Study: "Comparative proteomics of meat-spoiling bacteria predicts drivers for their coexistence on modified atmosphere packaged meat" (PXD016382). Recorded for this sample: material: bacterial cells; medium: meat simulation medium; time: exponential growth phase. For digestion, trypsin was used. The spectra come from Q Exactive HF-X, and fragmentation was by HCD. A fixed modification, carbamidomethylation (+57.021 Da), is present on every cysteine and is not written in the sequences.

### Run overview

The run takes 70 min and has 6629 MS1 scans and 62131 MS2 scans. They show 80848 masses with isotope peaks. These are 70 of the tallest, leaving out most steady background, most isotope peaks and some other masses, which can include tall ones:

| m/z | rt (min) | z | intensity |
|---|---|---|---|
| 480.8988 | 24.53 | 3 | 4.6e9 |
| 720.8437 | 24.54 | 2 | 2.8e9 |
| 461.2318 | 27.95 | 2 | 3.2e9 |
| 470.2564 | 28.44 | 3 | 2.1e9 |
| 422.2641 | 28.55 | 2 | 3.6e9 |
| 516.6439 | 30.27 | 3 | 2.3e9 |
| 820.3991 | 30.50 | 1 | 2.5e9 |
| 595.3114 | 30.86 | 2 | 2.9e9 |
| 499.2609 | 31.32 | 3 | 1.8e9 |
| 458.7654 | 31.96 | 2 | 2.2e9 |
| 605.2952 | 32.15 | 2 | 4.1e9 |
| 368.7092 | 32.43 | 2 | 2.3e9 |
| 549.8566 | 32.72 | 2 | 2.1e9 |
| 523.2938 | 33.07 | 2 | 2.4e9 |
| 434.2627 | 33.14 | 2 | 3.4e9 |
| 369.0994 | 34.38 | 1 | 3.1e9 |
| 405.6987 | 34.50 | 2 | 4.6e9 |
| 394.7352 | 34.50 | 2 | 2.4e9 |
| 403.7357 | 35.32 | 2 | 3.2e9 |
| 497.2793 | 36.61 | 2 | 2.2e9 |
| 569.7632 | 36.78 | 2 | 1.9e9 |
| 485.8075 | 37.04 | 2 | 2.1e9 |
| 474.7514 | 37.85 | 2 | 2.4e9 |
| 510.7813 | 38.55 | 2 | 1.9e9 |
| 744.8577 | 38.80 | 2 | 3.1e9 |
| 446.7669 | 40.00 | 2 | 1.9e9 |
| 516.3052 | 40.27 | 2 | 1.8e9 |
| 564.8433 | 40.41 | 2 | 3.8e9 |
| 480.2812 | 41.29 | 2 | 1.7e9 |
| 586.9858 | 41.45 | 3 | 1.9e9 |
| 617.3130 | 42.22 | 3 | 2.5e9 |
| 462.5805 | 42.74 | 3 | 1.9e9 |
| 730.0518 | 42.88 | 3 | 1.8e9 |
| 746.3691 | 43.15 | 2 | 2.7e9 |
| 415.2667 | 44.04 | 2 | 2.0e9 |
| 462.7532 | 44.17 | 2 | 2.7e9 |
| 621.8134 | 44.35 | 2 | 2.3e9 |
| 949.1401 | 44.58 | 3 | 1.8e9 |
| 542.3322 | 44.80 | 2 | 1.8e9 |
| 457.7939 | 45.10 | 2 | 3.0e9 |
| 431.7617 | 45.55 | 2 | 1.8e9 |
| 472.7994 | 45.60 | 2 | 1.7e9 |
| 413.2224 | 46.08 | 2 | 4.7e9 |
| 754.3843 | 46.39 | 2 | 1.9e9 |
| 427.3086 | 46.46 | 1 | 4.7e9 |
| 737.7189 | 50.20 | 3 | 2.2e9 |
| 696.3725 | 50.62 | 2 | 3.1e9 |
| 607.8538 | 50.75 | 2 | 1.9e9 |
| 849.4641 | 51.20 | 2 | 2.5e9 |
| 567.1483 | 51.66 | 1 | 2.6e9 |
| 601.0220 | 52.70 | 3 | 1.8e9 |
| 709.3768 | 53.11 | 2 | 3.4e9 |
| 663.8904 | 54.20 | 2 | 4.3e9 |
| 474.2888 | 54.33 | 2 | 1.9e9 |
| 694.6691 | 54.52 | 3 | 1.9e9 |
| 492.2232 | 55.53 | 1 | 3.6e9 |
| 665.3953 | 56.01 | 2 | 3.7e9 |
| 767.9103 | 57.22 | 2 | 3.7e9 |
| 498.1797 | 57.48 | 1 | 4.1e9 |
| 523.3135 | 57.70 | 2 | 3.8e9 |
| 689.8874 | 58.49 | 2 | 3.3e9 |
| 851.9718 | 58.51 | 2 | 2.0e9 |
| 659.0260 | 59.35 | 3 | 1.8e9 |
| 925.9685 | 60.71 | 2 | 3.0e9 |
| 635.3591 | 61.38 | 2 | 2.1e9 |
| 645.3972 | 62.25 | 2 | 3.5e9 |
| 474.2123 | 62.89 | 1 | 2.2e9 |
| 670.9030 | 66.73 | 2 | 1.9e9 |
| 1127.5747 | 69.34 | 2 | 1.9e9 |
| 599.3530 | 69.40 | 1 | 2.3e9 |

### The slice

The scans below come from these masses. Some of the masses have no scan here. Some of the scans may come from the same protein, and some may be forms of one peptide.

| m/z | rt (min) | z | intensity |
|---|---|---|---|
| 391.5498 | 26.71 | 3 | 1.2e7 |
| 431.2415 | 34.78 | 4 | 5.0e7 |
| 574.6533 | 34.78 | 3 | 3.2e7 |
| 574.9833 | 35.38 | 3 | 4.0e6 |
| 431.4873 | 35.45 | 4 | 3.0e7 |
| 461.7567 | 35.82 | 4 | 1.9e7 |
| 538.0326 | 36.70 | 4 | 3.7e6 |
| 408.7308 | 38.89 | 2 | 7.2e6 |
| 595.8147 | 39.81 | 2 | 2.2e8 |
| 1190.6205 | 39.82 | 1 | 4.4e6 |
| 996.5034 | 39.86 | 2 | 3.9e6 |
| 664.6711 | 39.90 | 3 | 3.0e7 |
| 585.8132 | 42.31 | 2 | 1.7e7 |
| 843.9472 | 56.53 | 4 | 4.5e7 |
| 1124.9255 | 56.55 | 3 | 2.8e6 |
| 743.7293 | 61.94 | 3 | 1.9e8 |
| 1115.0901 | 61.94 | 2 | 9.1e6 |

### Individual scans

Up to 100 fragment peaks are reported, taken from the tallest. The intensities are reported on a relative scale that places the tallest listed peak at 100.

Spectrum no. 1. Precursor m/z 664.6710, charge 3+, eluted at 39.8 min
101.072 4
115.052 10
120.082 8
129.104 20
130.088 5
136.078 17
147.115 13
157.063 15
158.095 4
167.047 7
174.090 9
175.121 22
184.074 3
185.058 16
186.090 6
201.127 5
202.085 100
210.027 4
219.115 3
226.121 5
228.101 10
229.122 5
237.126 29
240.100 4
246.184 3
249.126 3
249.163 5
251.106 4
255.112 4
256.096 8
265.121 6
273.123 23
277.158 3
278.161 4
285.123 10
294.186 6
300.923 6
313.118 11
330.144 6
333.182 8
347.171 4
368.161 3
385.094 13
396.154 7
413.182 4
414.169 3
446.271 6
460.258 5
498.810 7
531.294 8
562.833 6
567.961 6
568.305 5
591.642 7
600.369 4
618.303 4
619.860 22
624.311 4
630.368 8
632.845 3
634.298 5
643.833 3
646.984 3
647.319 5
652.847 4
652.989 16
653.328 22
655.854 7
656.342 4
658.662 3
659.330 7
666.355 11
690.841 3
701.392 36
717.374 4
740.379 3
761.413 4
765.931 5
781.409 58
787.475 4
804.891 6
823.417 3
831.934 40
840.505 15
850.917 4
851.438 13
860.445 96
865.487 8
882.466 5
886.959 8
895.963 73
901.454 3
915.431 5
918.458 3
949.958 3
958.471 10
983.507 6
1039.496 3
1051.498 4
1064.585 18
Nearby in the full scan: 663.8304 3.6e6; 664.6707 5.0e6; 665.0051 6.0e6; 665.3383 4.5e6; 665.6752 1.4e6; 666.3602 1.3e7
Assignments: 101.07 Q immonium; 136.08 Y immonium; 158.10 y1-NH3; 174.09 y3++; 175.12 y1; 184.07 b2-H2O; 185.06 b2-NH3; 186.09 int(NA); 202.09 b2; 255.11 b3-H2O; 256.10 b3-NH3; 273.12 b3; 313.12 b4-NH3; 330.14 b4; 347.17 y3; 413.18 b5-H2O; 414.17 b5-NH3; 460.26 y4; 498.81 y9++; 531.29 y5; 562.83 y10++; 619.86 y11++; 630.37 y6; 658.66 p-H2O+++; 701.39 y12++; 781.41 y13++; 823.42 b15++; 831.93 y14++; 840.51 y8; 851.44 y15-H2O++; 860.45 y15++; 886.96 y16-H2O++; 895.96 y16++
Sequence: SNAGTCYNQRPIVALGDR
Chance of being right: 99%
Protein: DNA-directed RNA polymerase subunit beta (rpoB, A0AAW9JRT0)

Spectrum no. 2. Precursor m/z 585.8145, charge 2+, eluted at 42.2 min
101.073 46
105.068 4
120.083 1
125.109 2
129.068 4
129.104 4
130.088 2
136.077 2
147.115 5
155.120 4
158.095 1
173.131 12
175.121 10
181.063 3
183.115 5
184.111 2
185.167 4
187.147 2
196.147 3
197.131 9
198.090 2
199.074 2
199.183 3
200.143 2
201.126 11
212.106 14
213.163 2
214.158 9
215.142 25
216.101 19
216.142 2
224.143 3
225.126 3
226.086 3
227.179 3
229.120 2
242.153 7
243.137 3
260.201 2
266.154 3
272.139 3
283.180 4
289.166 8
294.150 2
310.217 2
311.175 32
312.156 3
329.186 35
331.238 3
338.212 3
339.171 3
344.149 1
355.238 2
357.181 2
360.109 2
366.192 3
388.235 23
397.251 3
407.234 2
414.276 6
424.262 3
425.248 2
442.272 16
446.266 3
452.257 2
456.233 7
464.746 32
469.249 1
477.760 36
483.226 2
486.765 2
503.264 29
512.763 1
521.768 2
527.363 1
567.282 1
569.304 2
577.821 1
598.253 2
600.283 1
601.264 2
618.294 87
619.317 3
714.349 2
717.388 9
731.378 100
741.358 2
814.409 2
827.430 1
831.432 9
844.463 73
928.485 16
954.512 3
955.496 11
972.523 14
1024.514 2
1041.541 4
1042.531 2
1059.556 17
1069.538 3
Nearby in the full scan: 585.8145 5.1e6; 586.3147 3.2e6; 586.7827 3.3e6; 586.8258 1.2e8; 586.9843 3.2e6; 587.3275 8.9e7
Assignments: 129.10 y1-H2O; 130.09 y1-NH3; 147.12 y1; 215.14 a2; 225.13 b2-H2O; 243.14 b2; 260.20 y2; 331.24 y3; 446.27 y4; 456.23 y9-NH3++; 464.75 y9++; 717.39 y7; 814.41 y8-NH3; 831.43 y8; 928.49 y9; 1024.51 b10
Sequence: EIPNVGDDALK
Chance of being right: 90%
Protein: DNA-directed RNA polymerase subunit beta (rpoB, A0AAW9JRT0)

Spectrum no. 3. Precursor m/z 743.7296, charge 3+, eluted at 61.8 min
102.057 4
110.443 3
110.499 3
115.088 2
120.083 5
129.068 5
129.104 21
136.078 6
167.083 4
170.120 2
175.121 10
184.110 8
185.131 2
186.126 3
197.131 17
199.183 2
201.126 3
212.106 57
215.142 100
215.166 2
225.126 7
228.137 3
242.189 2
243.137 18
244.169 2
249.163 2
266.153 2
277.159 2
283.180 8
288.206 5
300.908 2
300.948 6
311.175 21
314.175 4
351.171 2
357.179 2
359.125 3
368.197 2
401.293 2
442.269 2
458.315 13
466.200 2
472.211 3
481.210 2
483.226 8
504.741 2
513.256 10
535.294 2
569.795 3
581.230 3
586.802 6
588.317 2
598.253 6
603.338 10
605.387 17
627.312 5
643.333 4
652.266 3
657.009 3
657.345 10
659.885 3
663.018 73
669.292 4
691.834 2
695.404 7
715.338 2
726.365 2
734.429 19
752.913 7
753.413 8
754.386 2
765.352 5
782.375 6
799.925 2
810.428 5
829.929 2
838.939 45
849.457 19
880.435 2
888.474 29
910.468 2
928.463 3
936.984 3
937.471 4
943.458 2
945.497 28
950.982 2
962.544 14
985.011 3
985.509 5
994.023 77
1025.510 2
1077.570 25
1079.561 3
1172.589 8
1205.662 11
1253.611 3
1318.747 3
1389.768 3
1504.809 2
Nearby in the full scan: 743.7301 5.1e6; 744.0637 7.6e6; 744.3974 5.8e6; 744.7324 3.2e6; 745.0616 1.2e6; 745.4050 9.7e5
Against scan 2, the neutral mass is about 1058.55 Da heavier. Shared peaks include scan 2's b2. Shifted by that mass, divided by the ion's charge: that scan's y1 to 1205.66 (y10 here), y2 to 1318.75 (y11 here), y4 to 1504.81 (y13 here), y9++ to 994.02 (y18++ here).
Assignments: 102.06 a1; 120.08 F immonium; 175.12 y1; 184.11 int(PN-CO); 185.13 int(AL); 212.11 int(PN); 215.14 a2; 225.13 b2-H2O; 242.19 int(LK); 243.14 b2; 288.21 y2; 311.18 int(PNV); 359.13 int(GDDA); 368.20 int(PNVG); 401.29 y3; 458.32 y4; 483.23 int(PNVGD); 535.29 b5-H2O; 598.25 int(PNVGDD); 603.34 y10++; 605.39 y5; 659.89 y11++; 663.02 y18+++; 695.40 y12++; 734.43 y6; 752.91 y13++; 753.41 y13++ isotope; 810.43 y14++; 829.93 y15-H2O++; 838.94 y15++; 849.46 y7; 888.47 y16++; 936.98 y17-NH3++; 945.50 y17++; 962.54 y8; 985.01 y18-H2O++; 985.51 y18-NH3++; 994.02 y18++; 1077.57 y9; 1205.66 y10; 1318.75 y11; 1504.81 y13
Sequence: EIPNVGDDALKDLDEFGIIR
Chance of being right: 99%
Protein: DNA-directed RNA polymerase subunit beta (rpoB, A0AAW9JRT0)
Looks chimeric with: GGLELYLAELPADFHYPTPK, charge 3, m/z 744.40; its peaks: 228.14 b3; 244.17 y2; 357.18 b4; 442.27 y4; 1172.59 y10

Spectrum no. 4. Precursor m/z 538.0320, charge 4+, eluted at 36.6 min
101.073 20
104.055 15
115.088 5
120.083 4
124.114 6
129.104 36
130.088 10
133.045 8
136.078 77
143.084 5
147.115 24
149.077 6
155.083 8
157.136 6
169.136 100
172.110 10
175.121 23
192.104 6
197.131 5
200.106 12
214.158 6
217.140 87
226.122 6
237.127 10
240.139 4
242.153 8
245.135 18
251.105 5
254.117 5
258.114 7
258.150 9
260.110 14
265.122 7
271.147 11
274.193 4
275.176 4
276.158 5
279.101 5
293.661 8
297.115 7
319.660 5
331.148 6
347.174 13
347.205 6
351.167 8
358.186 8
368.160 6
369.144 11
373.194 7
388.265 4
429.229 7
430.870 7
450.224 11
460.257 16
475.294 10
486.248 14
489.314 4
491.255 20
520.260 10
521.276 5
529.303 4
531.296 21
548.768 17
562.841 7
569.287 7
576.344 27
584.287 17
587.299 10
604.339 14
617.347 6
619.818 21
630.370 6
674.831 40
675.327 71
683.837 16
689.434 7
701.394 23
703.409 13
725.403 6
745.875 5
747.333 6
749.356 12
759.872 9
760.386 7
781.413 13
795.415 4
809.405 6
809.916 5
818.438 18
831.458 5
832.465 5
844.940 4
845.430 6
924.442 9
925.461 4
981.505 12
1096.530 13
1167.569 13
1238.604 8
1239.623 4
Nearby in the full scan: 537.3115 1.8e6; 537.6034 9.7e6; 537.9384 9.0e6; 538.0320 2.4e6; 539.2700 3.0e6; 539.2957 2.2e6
Assignments: 101.07 Q immonium; 133.05 C(cam) immonium; 136.08 Y immonium; 175.12 y1; 242.15 int(ALG); 347.17 y3; 358.19 b3; 429.23 b4; 460.26 y4; 486.25 b5; 521.28 y13+++; 531.30 y5; 562.84 y10++; 569.29 b6-H2O; 587.30 b6; 630.37 y6; 701.39 y12++; 747.33 b7; 759.87 b13++; 781.41 y13++; 809.41 b14++; 844.94 b15++
Sequence: RSNAGTCYNQRPIVALGDR picked at isotope +1
Chance of being right: 99%
Protein: DNA-directed RNA polymerase subunit beta (rpoB, A0AAW9JRT0)

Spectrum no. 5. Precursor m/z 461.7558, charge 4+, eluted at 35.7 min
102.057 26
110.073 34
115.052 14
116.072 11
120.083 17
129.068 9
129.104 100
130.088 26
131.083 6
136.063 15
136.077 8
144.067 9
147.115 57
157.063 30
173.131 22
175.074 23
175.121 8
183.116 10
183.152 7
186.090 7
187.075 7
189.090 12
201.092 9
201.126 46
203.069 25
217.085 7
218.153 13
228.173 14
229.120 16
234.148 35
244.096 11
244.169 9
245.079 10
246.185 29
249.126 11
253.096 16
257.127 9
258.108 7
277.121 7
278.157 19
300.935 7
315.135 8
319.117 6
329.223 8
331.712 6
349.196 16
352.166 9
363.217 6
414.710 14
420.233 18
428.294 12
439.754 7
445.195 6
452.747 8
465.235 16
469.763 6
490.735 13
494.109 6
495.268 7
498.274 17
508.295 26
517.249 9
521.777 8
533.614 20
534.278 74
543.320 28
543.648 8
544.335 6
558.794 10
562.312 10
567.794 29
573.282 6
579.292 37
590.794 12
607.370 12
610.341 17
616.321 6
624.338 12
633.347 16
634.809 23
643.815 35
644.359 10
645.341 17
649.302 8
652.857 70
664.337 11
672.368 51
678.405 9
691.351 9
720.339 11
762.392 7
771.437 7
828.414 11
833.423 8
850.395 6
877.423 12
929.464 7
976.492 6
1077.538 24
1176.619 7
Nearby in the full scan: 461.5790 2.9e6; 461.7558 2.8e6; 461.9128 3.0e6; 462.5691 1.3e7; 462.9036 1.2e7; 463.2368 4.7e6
Assignments: 110.07 H immonium; 129.10 y1-H2O; 130.09 y1-NH3; 147.12 y1; 189.09 a2; 217.09 b2; 228.17 y2-H2O; 246.19 y2; 352.17 int(VHD); 469.76 y10++; 495.27 b15+++; 498.27 y4; 533.61 b16+++; 558.79 b12-H2O++; 567.79 b12++; 624.34 b13++
Sequence: DTSLRVPHGGGGIVHDVK
Chance of being right: 99%
Protein: DNA-directed RNA polymerase subunit beta (rpoB, A0AAW9JRT0)
Looks chimeric with: VEDLTHEGMGVAK, charge 3, m/z 462.57; its peaks: 218.15 y2; 229.12 b2; 562.31 y6; 691.35 y7; 828.41 y8; 929.46 y9

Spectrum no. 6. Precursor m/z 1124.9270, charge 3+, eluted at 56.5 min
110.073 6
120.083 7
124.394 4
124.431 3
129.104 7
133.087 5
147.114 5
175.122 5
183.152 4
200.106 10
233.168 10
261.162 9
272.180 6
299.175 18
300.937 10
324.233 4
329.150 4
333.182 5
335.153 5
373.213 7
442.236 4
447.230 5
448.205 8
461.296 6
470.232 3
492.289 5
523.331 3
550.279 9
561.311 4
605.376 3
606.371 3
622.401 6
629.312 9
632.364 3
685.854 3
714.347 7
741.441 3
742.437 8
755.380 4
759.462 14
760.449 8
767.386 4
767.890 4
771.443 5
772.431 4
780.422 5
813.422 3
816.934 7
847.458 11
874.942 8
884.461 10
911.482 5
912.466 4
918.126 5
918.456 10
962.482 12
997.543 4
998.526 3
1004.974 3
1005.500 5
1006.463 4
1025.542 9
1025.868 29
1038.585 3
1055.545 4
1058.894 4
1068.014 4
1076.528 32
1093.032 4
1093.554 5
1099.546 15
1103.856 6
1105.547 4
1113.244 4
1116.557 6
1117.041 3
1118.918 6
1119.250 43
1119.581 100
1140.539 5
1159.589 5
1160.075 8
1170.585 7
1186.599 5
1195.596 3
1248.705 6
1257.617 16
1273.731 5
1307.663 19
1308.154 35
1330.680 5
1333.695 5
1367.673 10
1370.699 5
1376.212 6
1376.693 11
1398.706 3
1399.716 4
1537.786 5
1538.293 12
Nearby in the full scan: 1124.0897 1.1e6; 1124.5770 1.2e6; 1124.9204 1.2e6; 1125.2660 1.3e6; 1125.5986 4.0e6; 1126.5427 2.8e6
Assignments: 110.07 H immonium; 175.12 y1; 200.11 b2; 299.18 b3; 324.23 int(PLI); 335.15 y2; 461.30 int(PLIH); 492.29 b5-NH3; 550.28 y10++; 605.38 b6-NH3; 606.37 int(PQAPLV); 622.40 b6; 629.31 y12++; 632.36 y5; 685.85 y13++; 741.44 b7-H2O; 742.44 b7-NH3; 759.46 b7; 767.39 y14++; 767.89 y14++ isotope; 847.46 y8; 962.48 y9; 1004.97 y19++; 1025.54 y29+++; 1025.87 y29+++ isotope; 1038.59 b10-NH3; 1099.55 y10; 1118.92 p-H2O+++; 1119.25 p-NH3+++; 1119.58 p-NH3+++ isotope; 1159.59 y22++; 1170.59 y11; 1186.60 y23-NH3++; 1257.62 y12; 1307.66 y25++; 1308.15 y25++ isotope; 1367.67 y26-NH3++; 1370.70 y13; 1537.79 y29++; 1538.29 y29++ isotope
Sequence: QAVPLIHPQAPLVGTGMEYISAHDSGAALICR
Chance of being right: 99%
Protein: DNA-directed RNA polymerase subunit beta (rpoB, A0AAW9JRT0)

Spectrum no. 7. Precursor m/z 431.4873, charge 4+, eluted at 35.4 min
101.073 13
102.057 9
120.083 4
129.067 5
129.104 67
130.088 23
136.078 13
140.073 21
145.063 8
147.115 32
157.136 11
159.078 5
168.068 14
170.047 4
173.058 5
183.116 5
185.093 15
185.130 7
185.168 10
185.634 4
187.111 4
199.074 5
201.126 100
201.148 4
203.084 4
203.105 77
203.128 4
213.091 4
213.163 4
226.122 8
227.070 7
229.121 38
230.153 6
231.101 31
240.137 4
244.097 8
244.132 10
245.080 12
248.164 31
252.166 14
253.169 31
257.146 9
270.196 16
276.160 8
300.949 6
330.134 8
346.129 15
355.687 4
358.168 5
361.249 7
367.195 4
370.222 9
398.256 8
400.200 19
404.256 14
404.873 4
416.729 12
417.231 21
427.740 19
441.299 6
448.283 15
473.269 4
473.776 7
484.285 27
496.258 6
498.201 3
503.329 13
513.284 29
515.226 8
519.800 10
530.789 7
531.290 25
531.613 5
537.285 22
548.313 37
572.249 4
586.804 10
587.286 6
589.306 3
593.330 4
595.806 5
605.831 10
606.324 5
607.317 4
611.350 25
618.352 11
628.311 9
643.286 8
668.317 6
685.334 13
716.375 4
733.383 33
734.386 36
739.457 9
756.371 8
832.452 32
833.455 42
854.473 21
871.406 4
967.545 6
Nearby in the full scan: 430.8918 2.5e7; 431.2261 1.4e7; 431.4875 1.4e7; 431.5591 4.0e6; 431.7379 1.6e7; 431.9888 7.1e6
Assignments: 101.07 Q immonium; 129.10 y1-H2O; 130.09 y1-NH3; 136.08 Y immonium; 147.12 y1; 230.15 y2-H2O; 244.10 int(N[Deamidated]GA); 248.16 y2; 253.17 b2-NH3; 257.15 b4++; 270.20 b2; 361.25 y3; 370.22 y6++; 398.26 b3; 400.20 int(RQD); 427.74 y7++; 448.28 y4; 484.29 y8++; 496.26 b4-NH3; 513.28 b4; 515.23 int(RQDN[Deamidated]); 519.80 y9++; 537.29 y14+++; 548.31 y10++; 593.33 y5-H2O; 605.83 y11++; 611.35 y5; 628.31 b5; 685.33 b6; 756.37 b7; 854.47 y7
Sequence: IRQDN[Deamidated]GALDKYSITK
Chance of being right: 99%
Protein: DNA-directed RNA polymerase subunit beta (rpoB, A0AAW9JRT0)

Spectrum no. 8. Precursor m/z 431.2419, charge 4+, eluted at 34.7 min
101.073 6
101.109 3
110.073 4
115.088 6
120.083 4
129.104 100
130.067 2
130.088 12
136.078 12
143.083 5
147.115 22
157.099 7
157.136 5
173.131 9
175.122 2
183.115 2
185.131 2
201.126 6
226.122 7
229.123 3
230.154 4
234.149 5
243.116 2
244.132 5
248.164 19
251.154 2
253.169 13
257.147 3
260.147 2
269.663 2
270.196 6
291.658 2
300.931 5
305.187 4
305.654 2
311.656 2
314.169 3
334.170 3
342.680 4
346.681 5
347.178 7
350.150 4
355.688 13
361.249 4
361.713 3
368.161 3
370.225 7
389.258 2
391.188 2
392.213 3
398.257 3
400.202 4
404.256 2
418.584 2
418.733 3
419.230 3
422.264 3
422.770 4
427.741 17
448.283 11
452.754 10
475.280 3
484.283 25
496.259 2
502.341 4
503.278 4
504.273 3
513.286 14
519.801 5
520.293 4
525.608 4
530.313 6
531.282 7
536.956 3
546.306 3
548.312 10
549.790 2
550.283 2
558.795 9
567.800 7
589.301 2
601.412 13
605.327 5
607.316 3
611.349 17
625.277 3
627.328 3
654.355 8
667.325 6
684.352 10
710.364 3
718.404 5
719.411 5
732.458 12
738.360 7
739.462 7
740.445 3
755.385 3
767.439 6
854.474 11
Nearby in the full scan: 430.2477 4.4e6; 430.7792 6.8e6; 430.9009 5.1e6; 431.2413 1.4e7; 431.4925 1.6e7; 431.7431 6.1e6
Against scan 7, the neutral mass is about 0.98 Da lighter. The peaks in common include scan 7's y4, y5, y6++, y7, y7++, y8++, y9++ and y10++. Moved by the same mass, divided by the ion's charge: that scan's b5 to 627.33, b6 to 684.35, b7 to 755.39, y14+++ to 536.96.
Assignments: 101.07 Q immonium; 101.11 K immonium; 129.10 y1-H2O; 130.09 y1-NH3; 136.08 Y immonium; 147.12 y1; 230.15 y2-H2O; 248.16 y2; 253.17 b2-NH3; 257.15 b4++; 270.20 b2; 305.65 b5-NH3++; 314.17 b5++; 334.17 b6-NH3++; 342.68 b6++; 361.25 y3; 361.71 y6-NH3++; 370.23 y6++; 398.26 b3; 400.20 int(RQD); 418.73 y7-H2O++; 419.23 y7-NH3++; 427.74 y7++; 448.28 y4; 475.28 y8-H2O++; 484.28 y8++; 496.26 b4-NH3; 513.29 b4; 519.80 y9++; 536.96 y14+++; 548.31 y10++; 611.35 y5; 627.33 b5; 667.33 b6-NH3; 684.35 b6; 738.36 b7-NH3; 755.39 b7; 854.47 y7
Sequence: IRQDNGALDKYSITK
Chance of being right: 99%
Protein: DNA-directed RNA polymerase subunit beta (rpoB, A0AAW9JRT0)
Looks chimeric with: GVETHLSYVASK, charge 3, m/z 430.90; its peaks: 157.10 b2; 234.15 y2; 305.19 y3; 404.26 y4; 654.36 y6; 767.44 y7

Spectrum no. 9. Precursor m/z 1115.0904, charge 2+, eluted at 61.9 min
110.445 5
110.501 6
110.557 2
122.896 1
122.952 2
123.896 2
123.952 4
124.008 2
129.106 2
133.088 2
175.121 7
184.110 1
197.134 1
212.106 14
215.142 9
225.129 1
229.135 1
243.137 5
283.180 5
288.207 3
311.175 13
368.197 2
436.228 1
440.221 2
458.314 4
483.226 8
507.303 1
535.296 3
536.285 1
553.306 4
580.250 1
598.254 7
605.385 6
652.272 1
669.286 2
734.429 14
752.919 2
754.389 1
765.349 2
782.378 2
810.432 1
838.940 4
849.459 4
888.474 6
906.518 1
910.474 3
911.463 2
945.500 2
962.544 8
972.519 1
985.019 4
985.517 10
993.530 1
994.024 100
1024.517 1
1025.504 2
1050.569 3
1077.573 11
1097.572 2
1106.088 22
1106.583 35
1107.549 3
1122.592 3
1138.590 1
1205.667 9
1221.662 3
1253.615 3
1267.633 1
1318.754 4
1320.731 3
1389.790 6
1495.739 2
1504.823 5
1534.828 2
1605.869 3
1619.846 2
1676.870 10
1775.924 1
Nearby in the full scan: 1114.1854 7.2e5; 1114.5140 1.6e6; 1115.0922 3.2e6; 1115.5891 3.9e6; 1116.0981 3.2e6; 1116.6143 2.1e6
The same neutral mass as scan 3, at another charge and at about the same time. Shared peaks include that scan's y11, y13, y13++, y14++, y15++, y16++, y17++ and y18++.
Assignments: 175.12 y1; 184.11 int(PN-CO); 212.11 int(PN); 215.14 a2; 225.13 b2-H2O; 243.14 b2; 288.21 y2; 311.18 int(PNV); 368.20 int(PNVG); 436.23 b4-H2O; 458.31 y4; 483.23 int(PNVGD); 535.30 b5-H2O; 553.31 b5; 598.25 int(PNVGDD); 605.39 y5; 734.43 y6; 752.92 y13++; 810.43 y14++; 838.94 y15++; 849.46 y7; 888.47 y16++; 945.50 y17++; 962.54 y8; 985.02 y18-H2O++; 985.52 y18-NH3++; 994.02 y18++; 1024.52 b10; 1050.57 y19++; 1077.57 y9; 1106.09 p-H2O++; 1106.58 p-NH3++; 1205.67 y10; 1267.63 b12; 1318.75 y11; 1389.79 y12; 1495.74 b14; 1504.82 y13; 1619.85 y14; 1676.87 y15
Sequence: EIPNVGDDALKDLDEFGIIR
Chance of being right: 99%
Protein: DNA-directed RNA polymerase subunit beta (rpoB, A0AAW9JRT0)

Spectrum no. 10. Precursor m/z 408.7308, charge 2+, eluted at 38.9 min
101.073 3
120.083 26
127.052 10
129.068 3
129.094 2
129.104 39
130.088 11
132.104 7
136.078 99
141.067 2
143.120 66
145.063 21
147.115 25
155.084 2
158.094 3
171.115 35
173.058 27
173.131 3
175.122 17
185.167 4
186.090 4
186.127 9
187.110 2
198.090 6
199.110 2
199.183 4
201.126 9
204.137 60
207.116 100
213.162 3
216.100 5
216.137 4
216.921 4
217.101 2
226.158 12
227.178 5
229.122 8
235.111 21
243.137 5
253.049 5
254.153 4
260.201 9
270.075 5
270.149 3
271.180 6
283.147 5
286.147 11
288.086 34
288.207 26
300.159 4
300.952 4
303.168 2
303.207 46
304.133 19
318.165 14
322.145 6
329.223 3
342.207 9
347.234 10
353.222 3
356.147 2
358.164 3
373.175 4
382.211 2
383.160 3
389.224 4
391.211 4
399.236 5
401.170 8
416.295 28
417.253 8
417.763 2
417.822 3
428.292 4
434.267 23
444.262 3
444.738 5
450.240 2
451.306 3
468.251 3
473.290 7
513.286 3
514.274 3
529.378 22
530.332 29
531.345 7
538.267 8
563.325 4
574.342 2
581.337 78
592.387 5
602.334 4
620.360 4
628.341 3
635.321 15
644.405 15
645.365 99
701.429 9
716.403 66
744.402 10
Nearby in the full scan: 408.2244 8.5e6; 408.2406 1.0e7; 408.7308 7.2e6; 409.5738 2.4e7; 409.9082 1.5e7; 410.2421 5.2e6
Assignments: 129.10 y1-H2O; 130.09 y1-NH3; 145.06 a2; 147.12 y1; 173.06 b2; 186.13 y2-H2O; 187.11 y2-NH3; 204.14 y2; 270.08 b3-H2O; 288.09 b3; 303.21 y3; 342.21 int(DLL); 373.18 a4; 383.16 b4-H2O; 401.17 b4; 416.30 y4; 529.38 y5; 644.41 y6; 701.43 y7
Sequence: DGDLLVGK
Chance of being right: 50%
Could also be: DGDILVGK - 50%
Protein: DNA-directed RNA polymerase subunit beta (rpoB, A0AAW9JRT0)
Looks chimeric with: RTSVSAFANIR, charge 3, m/z 407.90; its peaks: 175.12 y1; 288.21 y2; 444.26 b4; 473.29 y4; 602.33 b6; 620.36 y5

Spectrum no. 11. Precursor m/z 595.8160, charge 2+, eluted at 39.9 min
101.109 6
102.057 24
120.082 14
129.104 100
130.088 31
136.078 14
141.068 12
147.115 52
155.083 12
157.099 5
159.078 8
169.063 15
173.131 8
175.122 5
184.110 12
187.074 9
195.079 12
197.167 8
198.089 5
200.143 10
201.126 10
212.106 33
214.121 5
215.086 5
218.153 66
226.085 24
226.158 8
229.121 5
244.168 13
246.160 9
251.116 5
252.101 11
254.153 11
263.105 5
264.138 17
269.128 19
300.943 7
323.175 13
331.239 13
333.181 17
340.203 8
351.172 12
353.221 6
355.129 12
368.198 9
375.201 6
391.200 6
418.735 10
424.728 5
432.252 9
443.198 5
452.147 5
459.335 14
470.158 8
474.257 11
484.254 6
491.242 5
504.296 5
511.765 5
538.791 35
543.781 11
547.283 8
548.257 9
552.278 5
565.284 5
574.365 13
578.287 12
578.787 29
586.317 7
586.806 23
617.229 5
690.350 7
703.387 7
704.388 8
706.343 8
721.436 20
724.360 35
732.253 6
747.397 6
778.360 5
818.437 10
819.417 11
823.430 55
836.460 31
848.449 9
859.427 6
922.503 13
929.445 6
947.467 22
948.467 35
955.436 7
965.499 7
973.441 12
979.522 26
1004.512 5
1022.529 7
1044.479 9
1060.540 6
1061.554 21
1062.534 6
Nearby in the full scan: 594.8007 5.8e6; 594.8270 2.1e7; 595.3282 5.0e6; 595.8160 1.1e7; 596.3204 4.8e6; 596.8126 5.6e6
Assignments: 101.11 K immonium; 102.06 E immonium; 129.10 y1-H2O; 130.09 y1-NH3; 136.08 Y immonium; 147.12 y1; 184.11 a2; 195.08 b2-NH3; 200.14 y2-H2O; 201.13 y2-NH3; 212.11 b2; 218.15 y2; 251.12 b3-H2O; 252.10 b3-NH3; 254.15 int(PGV); 269.13 b3; 333.18 y3; 340.20 a4; 351.17 b4-NH3; 353.22 int(PGVV); 368.20 b4; 432.25 y4; 538.79 y10++; 578.29 y5-NH3; 586.81 p-H2O++; 706.34 y6-H2O; 724.36 y6; 823.43 y7; 922.50 y8; 979.52 y9
Sequence: NPGVVEYVDAK
Chance of being right: 99%
Protein: DNA-directed RNA polymerase subunit beta (rpoB, A0AAW9JRT0)

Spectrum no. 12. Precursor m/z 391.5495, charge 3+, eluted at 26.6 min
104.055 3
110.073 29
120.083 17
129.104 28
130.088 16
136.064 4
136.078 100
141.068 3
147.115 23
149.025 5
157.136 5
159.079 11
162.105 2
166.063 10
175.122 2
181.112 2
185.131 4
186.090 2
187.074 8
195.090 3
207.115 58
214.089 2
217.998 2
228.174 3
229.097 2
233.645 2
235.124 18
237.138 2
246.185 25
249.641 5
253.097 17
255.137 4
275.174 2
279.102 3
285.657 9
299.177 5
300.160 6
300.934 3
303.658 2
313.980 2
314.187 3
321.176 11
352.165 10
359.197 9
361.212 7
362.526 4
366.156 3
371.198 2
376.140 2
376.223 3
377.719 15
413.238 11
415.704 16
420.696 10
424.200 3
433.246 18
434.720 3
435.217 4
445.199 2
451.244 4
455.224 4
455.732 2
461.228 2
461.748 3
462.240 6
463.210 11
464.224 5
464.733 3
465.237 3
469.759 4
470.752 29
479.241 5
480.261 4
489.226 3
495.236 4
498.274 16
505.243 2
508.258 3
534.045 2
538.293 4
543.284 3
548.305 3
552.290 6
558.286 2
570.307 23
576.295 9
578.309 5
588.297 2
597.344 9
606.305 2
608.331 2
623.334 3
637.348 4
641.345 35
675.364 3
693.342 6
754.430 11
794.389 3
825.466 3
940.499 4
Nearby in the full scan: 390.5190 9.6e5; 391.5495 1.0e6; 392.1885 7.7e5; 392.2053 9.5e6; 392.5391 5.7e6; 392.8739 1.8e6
Against scan 5, this peptide measures about 671.37 Da lighter. Shared peaks include scan 5's y1, y2, y4 and y10++.
Assignments: 110.07 H immonium; 129.10 y1-H2O; 130.09 y1-NH3; 147.12 y1; 181.11 y3++; 228.17 y2-H2O; 229.10 int(GGGG); 235.12 b2; 246.19 y2; 249.64 y4++; 299.18 y5++; 352.17 int(VHD); 359.20 y11+++; 361.21 y3; 435.22 a6; 445.20 b6-H2O; 455.22 b10-H2O++; 463.21 b6; 464.22 b10++; 469.76 y10++; 480.26 y4-H2O; 498.27 y4; 538.29 y11++; 548.31 a7; 558.29 b7-H2O; 576.30 b7; 597.34 y5; 675.36 b8
Sequence: PHGGGGIVHDVK
Chance of being right: 99%
Protein: DNA-directed RNA polymerase subunit beta (rpoB, A0AAW9JRT0)

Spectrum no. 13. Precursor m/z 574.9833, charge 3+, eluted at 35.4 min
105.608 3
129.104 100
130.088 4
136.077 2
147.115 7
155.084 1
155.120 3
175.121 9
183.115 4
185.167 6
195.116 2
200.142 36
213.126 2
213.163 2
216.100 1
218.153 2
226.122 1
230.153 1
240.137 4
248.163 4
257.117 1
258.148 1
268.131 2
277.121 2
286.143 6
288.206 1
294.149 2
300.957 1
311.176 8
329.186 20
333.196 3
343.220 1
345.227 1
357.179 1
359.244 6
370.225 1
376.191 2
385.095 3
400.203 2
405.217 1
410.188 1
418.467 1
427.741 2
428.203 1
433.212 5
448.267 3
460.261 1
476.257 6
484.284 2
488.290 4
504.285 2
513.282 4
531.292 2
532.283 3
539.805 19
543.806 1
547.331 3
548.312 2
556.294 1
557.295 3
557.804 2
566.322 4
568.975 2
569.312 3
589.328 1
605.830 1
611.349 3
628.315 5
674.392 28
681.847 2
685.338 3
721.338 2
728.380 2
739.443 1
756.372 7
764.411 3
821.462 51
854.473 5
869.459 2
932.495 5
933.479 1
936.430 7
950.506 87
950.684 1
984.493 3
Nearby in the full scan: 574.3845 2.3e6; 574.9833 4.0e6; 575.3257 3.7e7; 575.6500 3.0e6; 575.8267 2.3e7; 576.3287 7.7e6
Same neutral mass as scan 7, in a different charge state and at about the same time. Shared peaks include that scan's y2, y5, y6++, y7, y7++, y8++, y10++ and y11++.
Assignments: 129.10 y1-H2O; 130.09 y1-NH3; 136.08 Y immonium; 147.12 y1; 230.15 y2-H2O; 248.16 y2; 357.18 int(N[Deamidated]GAL); 370.23 y6++; 427.74 y7++; 484.28 y8++; 513.28 b4; 539.81 y10-NH3++; 548.31 y10++; 568.98 p-H2O+++; 569.31 p-NH3+++; 605.83 y11++; 611.35 y5; 628.32 b5; 681.85 b12++; 685.34 b6; 728.38 a7; 739.44 y6; 756.37 b7; 854.47 y7; 869.46 b8; 984.49 b9
Sequence: IRQDN[Deamidated]GALDKYSITK
Chance of being right: 95%
Protein: DNA-directed RNA polymerase subunit beta (rpoB, A0AAW9JRT0)

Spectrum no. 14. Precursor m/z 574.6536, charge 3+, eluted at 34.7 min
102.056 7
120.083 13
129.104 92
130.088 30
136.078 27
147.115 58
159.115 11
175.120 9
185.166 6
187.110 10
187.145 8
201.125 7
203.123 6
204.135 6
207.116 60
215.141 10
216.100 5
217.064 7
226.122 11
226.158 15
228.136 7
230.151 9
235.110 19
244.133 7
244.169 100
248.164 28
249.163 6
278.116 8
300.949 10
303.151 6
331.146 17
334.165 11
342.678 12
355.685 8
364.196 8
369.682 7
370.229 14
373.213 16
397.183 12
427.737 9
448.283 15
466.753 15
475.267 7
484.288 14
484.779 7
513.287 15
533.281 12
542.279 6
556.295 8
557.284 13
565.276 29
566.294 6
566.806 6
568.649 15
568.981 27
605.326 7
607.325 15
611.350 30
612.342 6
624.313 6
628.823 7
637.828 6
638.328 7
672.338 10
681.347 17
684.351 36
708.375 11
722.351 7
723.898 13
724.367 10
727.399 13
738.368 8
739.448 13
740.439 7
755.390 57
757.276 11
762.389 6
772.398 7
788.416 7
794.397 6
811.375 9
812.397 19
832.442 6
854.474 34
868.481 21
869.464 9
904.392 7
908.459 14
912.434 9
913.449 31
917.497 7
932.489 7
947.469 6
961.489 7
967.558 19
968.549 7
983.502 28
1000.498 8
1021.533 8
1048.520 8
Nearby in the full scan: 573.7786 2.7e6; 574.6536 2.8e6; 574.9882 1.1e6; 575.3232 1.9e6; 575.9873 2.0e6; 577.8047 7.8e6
The same neutral mass as scan 8, at another charge and at about the same time. The peaks in common include scan 8's y1, y2, y4, y5, y6++, y7, y7++ and y8++.
Assignments: 129.10 y1-H2O; 130.09 y1-NH3; 136.08 Y immonium; 147.12 y1; 230.15 y2-H2O; 248.16 y2; 334.17 b6-NH3++; 342.68 b6++; 369.68 b7-NH3++; 370.23 y6++; 427.74 y7++; 448.28 y4; 475.27 y8-H2O++; 484.29 y8++; 513.29 b4; 556.30 b10++; 568.65 p-H2O+++; 568.98 p-NH3+++; 605.33 y11++; 611.35 y5; 628.82 b11-H2O++; 637.83 b11++; 638.33 b11++ isotope; 672.34 b12-H2O++; 681.35 b12++; 684.35 b6; 738.37 b7-NH3; 739.45 y6; 755.39 b7; 788.42 b14++; 854.47 y7; 868.48 b8; 967.56 y8; 983.50 b9
Sequence: IRQDNGALDKYSITK
Chance of being right: 99%
Protein: DNA-directed RNA polymerase subunit beta (rpoB, A0AAW9JRT0)

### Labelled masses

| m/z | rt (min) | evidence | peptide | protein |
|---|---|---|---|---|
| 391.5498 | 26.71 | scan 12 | PHGGGGIVHDVK | rpoB |
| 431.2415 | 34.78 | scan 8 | IRQDNGALDKYSITK | rpoB |
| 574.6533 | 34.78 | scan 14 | IRQDNGALDKYSITK | rpoB |
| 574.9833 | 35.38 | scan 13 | IRQDN[Deamidated]GALDKYSITK | rpoB |
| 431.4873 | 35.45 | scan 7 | IRQDN[Deamidated]GALDKYSITK | rpoB |
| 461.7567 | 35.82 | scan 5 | DTSLRVPHGGGGIVHDVK | rpoB |
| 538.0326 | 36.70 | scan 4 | RSNAGTCYNQRPIVALGDR picked at isotope +1 | rpoB |
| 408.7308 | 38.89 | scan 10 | DGDLLVGK (I or L uncertain) | rpoB |
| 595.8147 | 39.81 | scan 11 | NPGVVEYVDAK | rpoB |
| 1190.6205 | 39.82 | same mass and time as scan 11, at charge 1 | NPGVVEYVDAK | rpoB |
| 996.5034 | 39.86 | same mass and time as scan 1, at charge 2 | SNAGTCYNQRPIVALGDR | rpoB |
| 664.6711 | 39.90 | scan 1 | SNAGTCYNQRPIVALGDR | rpoB |
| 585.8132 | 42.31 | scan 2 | EIPNVGDDALK | rpoB |
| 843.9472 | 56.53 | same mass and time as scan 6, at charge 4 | QAVPLIHPQAPLVGTGMEYISAHDSGAALICR | rpoB |
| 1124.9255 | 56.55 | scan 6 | QAVPLIHPQAPLVGTGMEYISAHDSGAALICR | rpoB |
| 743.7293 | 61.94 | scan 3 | EIPNVGDDALKDLDEFGIIR | rpoB |
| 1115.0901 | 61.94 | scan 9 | EIPNVGDDALKDLDEFGIIR | rpoB |

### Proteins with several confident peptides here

- Scans 1, 2, 3, 4, 5, 6, 7, 8, 9, 10, 11, 12, 13 and 14: 10 peptides of DNA-directed RNA polymerase subunit beta (rpoB, A0AAW9JRT0). These scans cover residues 653-695, 699-713, 716-734, 811-830, 837-844 and 873-890 of its 1193 residues.